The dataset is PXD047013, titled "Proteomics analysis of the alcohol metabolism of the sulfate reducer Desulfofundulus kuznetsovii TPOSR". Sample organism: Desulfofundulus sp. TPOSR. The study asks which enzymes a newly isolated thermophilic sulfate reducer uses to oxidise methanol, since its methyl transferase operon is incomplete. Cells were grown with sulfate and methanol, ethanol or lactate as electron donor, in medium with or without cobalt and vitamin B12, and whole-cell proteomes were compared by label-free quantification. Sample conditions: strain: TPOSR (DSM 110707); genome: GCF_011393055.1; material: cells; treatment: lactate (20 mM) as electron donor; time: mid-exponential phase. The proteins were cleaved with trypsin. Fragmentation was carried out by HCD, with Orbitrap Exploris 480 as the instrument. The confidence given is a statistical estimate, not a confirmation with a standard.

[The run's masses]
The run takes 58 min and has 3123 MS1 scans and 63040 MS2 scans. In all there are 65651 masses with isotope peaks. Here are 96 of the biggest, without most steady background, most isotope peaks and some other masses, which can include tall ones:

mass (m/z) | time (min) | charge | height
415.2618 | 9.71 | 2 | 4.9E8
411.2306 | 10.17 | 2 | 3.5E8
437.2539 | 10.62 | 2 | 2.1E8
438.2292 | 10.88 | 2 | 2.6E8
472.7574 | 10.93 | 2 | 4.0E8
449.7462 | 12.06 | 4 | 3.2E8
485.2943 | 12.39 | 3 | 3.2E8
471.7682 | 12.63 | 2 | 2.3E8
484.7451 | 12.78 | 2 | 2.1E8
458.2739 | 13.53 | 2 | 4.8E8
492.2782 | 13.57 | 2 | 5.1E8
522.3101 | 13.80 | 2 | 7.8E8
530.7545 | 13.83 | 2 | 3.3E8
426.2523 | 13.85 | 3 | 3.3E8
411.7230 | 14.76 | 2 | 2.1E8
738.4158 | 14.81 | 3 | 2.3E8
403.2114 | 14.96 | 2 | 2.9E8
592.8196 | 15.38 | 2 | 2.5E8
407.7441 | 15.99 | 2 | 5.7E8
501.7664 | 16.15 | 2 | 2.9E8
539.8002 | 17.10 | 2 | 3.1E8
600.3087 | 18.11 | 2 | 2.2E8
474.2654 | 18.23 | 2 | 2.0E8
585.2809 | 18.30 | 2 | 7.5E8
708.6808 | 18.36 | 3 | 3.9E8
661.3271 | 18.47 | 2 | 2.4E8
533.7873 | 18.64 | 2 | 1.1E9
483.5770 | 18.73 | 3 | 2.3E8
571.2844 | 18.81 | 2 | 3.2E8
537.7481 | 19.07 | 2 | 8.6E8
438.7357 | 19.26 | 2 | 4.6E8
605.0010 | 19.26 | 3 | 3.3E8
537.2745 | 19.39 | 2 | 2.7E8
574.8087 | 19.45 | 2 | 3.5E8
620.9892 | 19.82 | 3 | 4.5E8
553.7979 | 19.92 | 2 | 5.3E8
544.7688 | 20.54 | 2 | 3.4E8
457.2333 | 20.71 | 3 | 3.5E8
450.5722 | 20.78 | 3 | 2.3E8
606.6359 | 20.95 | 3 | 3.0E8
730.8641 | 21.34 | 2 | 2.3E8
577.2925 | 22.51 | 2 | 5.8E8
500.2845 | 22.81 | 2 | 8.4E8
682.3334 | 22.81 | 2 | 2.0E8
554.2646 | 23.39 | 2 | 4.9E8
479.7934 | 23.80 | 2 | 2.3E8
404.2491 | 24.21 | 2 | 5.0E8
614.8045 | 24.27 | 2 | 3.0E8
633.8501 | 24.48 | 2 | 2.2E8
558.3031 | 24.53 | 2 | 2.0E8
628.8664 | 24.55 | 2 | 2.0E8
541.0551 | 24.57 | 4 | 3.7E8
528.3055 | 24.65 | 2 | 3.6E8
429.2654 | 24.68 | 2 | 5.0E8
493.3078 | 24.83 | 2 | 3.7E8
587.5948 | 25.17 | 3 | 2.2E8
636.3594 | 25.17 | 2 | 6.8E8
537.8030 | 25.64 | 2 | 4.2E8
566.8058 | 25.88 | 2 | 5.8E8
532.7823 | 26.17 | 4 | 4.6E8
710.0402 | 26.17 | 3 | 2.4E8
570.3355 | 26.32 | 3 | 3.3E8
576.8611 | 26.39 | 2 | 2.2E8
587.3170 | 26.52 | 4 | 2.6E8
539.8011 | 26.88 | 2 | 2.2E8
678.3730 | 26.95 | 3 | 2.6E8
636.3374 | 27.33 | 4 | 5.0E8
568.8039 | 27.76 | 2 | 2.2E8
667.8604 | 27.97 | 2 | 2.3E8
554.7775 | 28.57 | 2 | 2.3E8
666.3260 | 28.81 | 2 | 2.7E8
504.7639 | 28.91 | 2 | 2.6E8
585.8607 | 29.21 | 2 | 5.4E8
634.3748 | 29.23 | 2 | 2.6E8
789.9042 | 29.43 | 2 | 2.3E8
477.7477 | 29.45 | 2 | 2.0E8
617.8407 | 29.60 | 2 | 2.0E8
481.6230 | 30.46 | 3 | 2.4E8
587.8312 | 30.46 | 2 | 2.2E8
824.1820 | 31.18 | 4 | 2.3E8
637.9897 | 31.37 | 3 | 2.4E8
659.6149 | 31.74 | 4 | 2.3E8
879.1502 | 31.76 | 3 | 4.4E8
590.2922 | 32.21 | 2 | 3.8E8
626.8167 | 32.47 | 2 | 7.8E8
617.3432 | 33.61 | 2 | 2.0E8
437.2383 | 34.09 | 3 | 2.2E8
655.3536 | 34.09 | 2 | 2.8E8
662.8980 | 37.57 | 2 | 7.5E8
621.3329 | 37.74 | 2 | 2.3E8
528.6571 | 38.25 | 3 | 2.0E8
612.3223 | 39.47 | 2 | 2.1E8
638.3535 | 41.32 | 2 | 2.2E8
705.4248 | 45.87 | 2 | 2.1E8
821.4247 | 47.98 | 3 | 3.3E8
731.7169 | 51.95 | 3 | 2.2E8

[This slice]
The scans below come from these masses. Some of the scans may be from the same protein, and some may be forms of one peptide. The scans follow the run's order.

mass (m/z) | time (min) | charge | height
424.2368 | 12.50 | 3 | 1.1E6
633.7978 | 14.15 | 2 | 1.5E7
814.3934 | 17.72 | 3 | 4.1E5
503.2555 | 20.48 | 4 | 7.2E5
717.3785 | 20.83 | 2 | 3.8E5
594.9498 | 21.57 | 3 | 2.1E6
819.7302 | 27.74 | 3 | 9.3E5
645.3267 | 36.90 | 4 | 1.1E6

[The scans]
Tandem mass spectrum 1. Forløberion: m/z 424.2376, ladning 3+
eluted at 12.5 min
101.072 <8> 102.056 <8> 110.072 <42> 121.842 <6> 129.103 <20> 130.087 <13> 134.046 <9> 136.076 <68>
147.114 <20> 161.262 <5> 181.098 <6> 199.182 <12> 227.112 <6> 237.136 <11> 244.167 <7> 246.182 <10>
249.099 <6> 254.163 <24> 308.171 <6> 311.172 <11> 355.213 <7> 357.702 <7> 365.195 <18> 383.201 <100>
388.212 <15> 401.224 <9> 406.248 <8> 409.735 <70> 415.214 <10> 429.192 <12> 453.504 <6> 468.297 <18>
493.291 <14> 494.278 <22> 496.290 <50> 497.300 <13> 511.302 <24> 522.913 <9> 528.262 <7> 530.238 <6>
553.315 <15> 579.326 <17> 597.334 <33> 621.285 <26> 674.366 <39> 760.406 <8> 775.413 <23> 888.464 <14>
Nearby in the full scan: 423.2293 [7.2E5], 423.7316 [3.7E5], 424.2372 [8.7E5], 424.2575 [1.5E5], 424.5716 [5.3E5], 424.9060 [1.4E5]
Putative IDs: no reliable match

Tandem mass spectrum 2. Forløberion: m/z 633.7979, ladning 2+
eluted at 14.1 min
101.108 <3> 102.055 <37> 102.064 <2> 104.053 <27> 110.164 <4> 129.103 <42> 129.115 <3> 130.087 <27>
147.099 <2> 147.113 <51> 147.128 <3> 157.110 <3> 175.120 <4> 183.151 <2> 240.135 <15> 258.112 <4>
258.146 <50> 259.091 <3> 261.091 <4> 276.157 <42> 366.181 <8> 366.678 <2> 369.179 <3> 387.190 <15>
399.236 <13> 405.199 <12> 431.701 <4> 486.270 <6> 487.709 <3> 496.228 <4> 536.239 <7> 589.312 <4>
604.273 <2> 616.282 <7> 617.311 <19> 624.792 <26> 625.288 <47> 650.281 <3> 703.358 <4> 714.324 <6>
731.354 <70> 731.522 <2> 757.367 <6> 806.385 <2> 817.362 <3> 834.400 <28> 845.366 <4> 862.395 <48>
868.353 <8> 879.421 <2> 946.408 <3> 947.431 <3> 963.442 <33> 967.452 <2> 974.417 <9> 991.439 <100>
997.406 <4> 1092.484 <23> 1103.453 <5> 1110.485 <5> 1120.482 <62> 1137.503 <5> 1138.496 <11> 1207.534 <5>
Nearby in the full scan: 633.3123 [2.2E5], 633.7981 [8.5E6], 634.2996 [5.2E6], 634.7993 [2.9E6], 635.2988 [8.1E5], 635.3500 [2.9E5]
Putative IDs:
1. RIESMNMEEK - 99%
Protein: Transcription termination/antitermination protein NusG (nusG, A0A1M6LZQ8, Desulfofundulus thermosubterraneus)
Assignments: 101.108 K immonium, 102.055 E immonium, 104.053 M immonium, 129.103 y1-H2O, 129.115 a1, 130.087 y1-NH3, 147.113 y1, 258.146 y2-H2O, 261.091 internal ME, 276.157 y2, 366.181 b6²⁺, 387.190 y3-H2O, 399.236 b3, 405.199 y3, 431.701 b7²⁺, 486.270 b4, 487.709 b8-NH3²⁺, 496.228 b8²⁺, 536.239 y4, 589.312 a5, 617.311 b5, 624.792 p-H2O²⁺, 625.288 p-NH3²⁺, 650.281 y5, 703.358 a6, 714.324 b6-NH3, 731.354 b6, 834.400 a7, 845.366 b7-NH3, 862.395 b7, 868.353 y7, 963.442 a8, 974.417 b8-NH3, 991.439 b8, 997.406 y8, 1092.484 y9-H2O, 1103.453 b9-NH3, 1110.485 y9, 1120.482 b9

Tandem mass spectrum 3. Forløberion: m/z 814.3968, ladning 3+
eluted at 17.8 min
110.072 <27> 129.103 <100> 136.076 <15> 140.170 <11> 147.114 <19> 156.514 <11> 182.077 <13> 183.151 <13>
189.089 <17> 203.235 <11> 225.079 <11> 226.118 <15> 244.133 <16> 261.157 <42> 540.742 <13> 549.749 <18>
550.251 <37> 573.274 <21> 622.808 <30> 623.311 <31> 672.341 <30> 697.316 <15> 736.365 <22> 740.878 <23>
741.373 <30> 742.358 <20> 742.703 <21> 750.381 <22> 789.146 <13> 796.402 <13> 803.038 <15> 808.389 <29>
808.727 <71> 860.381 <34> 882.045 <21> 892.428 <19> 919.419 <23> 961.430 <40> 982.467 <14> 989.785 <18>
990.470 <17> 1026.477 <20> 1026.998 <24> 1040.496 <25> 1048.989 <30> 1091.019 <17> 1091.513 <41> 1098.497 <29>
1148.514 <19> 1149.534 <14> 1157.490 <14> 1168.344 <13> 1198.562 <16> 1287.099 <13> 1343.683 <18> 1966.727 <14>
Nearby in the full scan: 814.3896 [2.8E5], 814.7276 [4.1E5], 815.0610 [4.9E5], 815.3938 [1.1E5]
Putative IDs:
1. SEKGEKHWYVVHTYSGYENK - 99%
Protein: Transcription termination/antitermination protein NusG (nusG, A0A1M6LZQ8, Desulfofundulus thermosubterraneus)
Assignments: 110.072 H immonium, 129.103 y1-H2O, 136.076 Y immonium, 147.114 y1, 189.089 a2, 244.133 y2-NH3, 261.157 y2, 540.742 y9-H2O²⁺, 549.749 y9²⁺, 573.274 b9²⁺, 622.808 b10²⁺, 623.311 b10²⁺ isotope, 672.341 b11²⁺, 697.316 y6, 740.878 b12²⁺, 741.373 b12²⁺ isotope, 796.402 b7, 808.389 p-H2O³⁺, 808.727 p-NH3³⁺, 860.381 y7, 961.430 y8, 982.467 b8, 1026.477 b17²⁺, 1040.496 y17-NH3²⁺, 1048.989 y17²⁺, 1091.019 b18²⁺, 1091.513 b18²⁺ isotope, 1098.497 y9, 1343.683 b11

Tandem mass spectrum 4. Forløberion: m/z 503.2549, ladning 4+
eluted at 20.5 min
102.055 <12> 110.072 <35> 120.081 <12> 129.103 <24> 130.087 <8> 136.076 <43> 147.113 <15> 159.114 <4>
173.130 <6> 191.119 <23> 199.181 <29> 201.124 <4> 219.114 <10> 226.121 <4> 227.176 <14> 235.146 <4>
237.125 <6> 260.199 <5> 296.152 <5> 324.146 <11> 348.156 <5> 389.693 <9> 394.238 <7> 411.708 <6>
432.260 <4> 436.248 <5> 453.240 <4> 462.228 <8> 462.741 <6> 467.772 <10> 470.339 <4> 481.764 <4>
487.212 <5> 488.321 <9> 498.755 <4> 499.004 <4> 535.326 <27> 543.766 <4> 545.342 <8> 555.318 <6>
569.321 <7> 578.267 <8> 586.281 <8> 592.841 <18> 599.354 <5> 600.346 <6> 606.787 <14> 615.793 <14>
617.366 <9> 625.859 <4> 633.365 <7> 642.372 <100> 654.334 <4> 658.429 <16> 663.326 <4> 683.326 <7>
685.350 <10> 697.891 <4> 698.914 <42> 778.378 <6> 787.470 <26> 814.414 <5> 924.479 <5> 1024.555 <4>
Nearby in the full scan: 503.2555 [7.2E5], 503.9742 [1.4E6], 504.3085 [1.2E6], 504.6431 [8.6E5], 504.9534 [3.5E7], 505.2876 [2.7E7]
Putative IDs:
1. HWYVVHTYSGYENKVK - 99%
Protein: Transcription termination/antitermination protein NusG (nusG, A0A1M6LZQ8, Desulfofundulus thermosubterraneus)
Assignments: 102.055 E immonium, 110.072 H immonium, 129.103 y1-H2O, 130.087 y1-NH3, 136.076 Y immonium, 147.113 y1, 296.152 a2, 324.146 b2, 411.708 b6²⁺, 462.228 b7²⁺, 462.741 y8²⁺, 487.212 b3, 488.321 y4, 498.755 p-H2O⁴⁺, 499.004 p-NH3⁴⁺, 543.766 b8²⁺, 578.267 b9-H2O²⁺, 586.281 b4, 599.354 y5-H2O, 600.346 y5-NH3, 606.787 b10-H2O²⁺, 615.793 b10²⁺, 617.366 y5, 654.334 y11-H2O²⁺, 663.326 y11²⁺, 685.350 b5, 924.479 y8
Another precursor seems to contribute: AFEIIREK/2 at m/z 503.29, with 219.114 b2, 348.156 b3, 432.260 y3, 545.342 y4, 658.429 y5, 787.470 y6

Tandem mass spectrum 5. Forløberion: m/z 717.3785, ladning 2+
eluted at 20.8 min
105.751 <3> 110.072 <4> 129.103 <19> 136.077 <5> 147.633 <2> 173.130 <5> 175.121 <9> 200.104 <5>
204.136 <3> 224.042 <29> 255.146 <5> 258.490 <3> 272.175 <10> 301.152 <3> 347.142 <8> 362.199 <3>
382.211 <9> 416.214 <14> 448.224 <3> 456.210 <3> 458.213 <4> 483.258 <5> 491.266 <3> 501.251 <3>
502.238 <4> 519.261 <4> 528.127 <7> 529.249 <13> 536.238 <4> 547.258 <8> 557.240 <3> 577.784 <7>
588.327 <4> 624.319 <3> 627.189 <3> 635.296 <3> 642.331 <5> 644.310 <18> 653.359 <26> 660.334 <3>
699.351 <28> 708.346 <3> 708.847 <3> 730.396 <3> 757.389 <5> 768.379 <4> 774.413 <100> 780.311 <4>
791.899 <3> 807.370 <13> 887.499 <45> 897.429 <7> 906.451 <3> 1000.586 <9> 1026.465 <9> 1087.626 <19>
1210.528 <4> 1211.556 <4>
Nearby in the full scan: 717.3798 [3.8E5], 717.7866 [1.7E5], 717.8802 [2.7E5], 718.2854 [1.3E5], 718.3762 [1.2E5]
Putative IDs:
1. AAGM[+15.9949]SIIPTTTGAAR - 99%
Protein: Glyceraldehyde-3-phosphate dehydrogenase (SAMN02745219_00590, A0A1M6C463, Desulfofundulus thermosubterraneus)
Assignments: 175.121 y1, 200.104 b3, 301.152 internal TGAA, 347.142 b4, 483.258 b6-CH4SO, 519.261 a6, 529.249 b6-H2O, 547.258 b6, 642.331 b7-H2O, 660.334 b7, 757.389 b8, 774.413 y8, 887.499 y9, 1000.586 y10, 1087.626 y11

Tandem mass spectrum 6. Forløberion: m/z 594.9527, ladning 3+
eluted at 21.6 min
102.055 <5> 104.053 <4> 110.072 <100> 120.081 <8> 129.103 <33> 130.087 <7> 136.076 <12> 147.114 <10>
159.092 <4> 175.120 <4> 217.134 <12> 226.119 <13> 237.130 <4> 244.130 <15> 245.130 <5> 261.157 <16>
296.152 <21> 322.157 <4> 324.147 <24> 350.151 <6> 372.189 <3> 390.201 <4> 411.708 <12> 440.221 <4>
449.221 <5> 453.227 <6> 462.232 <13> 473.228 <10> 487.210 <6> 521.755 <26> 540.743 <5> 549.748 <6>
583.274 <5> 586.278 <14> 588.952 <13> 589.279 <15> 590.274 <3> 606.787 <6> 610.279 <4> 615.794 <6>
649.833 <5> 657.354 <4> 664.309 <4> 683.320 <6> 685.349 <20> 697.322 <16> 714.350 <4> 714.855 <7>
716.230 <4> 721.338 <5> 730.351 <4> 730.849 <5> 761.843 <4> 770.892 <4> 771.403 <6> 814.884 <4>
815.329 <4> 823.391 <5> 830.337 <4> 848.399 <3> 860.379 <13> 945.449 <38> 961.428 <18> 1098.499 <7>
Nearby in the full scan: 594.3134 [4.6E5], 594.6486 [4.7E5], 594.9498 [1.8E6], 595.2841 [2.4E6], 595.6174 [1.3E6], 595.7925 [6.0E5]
Relative to scan 4, the neutral mass is about 227.15 Da lighter. Shared peaks include that scan's b2, b3, b4, b5, b6²⁺, b7²⁺, b10²⁺ and y1. Shifted by that mass, divided by the ion's charge: scan 4's y8 to 697.322 (y6 here), y11²⁺ to 549.748 (y9²⁺ here).
Putative IDs:
1. HWYVVHTYSGYENK - 90%
Protein: Transcription termination/antitermination protein NusG (nusG, A0A1M6LZQ8, Desulfofundulus thermosubterraneus)
Assignments: 102.055 E immonium, 110.072 H immonium, 129.103 y1-H2O, 130.087 y1-NH3, 136.076 Y immonium, 147.114 y1, 159.092 W immonium, 244.130 y2-NH3, 261.157 y2, 296.152 a2, 322.157 internal WY-CO, 324.147 b2, 350.151 internal WY, 372.189 y3-H2O, 390.201 y3, 411.708 b6²⁺, 449.221 internal WYV, 453.227 b7-H2O²⁺, 462.232 b7²⁺, 487.210 b3, 540.743 y9-H2O²⁺, 549.748 y9²⁺, 586.278 b4, 589.279 p-NH3³⁺, 590.274 y10-H2O²⁺, 606.787 b10-H2O²⁺, 610.279 y5, 615.794 b10²⁺, 657.354 a5, 685.349 b5, 697.322 y6, 721.338 y12-H2O²⁺, 730.351 y12²⁺, 730.849 y12²⁺ isotope, 761.843 b12²⁺, 814.884 y13-NH3²⁺, 823.391 y13²⁺, 860.379 y7, 961.428 y8, 1098.499 y9

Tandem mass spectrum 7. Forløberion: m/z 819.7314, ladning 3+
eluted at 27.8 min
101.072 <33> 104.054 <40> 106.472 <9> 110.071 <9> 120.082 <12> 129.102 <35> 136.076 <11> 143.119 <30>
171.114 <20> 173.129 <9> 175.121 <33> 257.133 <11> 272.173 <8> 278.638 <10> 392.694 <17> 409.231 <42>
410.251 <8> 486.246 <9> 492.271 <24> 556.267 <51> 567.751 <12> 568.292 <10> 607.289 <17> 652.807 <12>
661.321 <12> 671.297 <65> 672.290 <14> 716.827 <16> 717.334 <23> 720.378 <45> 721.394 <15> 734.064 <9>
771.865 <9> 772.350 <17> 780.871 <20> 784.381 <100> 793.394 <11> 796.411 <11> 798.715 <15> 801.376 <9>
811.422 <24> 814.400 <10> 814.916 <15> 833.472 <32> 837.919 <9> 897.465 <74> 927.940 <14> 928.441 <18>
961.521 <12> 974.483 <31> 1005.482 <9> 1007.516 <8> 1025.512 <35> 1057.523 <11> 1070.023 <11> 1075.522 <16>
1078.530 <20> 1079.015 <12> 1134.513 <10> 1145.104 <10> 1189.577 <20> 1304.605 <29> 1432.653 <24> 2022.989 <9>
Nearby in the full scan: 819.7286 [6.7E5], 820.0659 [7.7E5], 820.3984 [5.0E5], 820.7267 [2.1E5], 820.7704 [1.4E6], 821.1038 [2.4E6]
Putative IDs:
1. GLMTTVHAYTNDQQILDM[+15.9949]PHR - 99%
Protein: Glyceraldehyde-3-phosphate dehydrogenase (SAMN02745219_00590, A0A1M6C463, Desulfofundulus thermosubterraneus)
Assignments: 101.072 Q immonium, 104.054 M immonium, 110.071 H immonium, 136.076 Y immonium, 143.119 a2, 171.114 b2, 175.121 y1, 278.638 y4²⁺, 392.694 y6²⁺, 409.231 y3, 486.246 b5-H2O, 492.271 y4-CH4SO, 556.267 y4, 568.292 y9-H2O²⁺, 652.807 b12²⁺, 671.297 y5, 716.827 b13²⁺, 717.334 b13²⁺ isotope, 720.378 y6-CH4SO, 771.865 b14-H2O²⁺, 772.350 b14-NH3²⁺, 780.871 b14²⁺, 784.381 y6, 793.394 b8-H2O, 811.422 b8, 833.472 y7-CH4SO, 897.465 y7, 927.940 y15²⁺, 928.441 y15²⁺ isotope, 961.521 y8-CH4SO, 974.483 b9, 1007.516 y8-H2O, 1025.512 y8, 1057.523 b10-H2O, 1070.023 y18-NH3²⁺, 1075.522 b10, 1078.530 y18²⁺, 1189.577 b11, 1304.605 b12, 1432.653 b13

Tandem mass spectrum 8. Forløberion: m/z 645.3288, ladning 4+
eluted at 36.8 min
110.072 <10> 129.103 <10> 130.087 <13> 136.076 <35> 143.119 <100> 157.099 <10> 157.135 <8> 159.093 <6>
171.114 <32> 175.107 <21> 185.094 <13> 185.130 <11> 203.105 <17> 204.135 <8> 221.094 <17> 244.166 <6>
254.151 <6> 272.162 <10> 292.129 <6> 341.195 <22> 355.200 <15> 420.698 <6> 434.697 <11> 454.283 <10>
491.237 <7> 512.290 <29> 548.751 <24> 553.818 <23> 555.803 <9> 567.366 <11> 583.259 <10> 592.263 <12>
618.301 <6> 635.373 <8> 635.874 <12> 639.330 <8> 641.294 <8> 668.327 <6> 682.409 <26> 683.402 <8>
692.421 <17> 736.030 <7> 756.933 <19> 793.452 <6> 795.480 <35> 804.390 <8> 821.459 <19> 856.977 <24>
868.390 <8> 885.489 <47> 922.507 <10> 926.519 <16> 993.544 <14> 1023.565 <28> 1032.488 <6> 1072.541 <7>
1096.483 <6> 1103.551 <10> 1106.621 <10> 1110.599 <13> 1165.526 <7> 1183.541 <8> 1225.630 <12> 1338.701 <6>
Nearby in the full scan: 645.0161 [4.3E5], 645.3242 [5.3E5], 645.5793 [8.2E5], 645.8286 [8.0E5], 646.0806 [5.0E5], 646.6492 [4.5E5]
Putative IDs: not identified

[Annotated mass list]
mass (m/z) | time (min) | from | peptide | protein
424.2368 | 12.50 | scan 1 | unknown | -
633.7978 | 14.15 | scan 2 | RIESMNMEEK | nusG
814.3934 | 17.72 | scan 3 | SEKGEKHWYVVHTYSGYENK | nusG
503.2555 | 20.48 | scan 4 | HWYVVHTYSGYENKVK | nusG
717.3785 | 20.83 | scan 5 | AAGM[+15.9949]SIIPTTTGAAR | Glyceraldehyde-3-phosphate dehydrogenase (A0A1M6C463)
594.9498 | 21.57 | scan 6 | HWYVVHTYSGYENK | nusG
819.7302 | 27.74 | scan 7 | GLMTTVHAYTNDQQILDM[+15.9949]PHR | Glyceraldehyde-3-phosphate dehydrogenase (A0A1M6C463)
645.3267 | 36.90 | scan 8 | unknown | -

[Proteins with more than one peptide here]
- Scans 2, 3, 4 and 6: 4 peptides of Transcription termination/antitermination protein NusG (nusG, A0A1M6LZQ8, Desulfofundulus thermosubterraneus). These scans cover residues 2-23 and 29-38 of its 178 residues.
- Scans 5 and 7: 2 peptides of Glyceraldehyde-3-phosphate dehydrogenase (SAMN02745219_00590, A0A1M6C463, Desulfofundulus thermosubterraneus). These scans cover residues 181-201 and 208-222 of its 343 residues.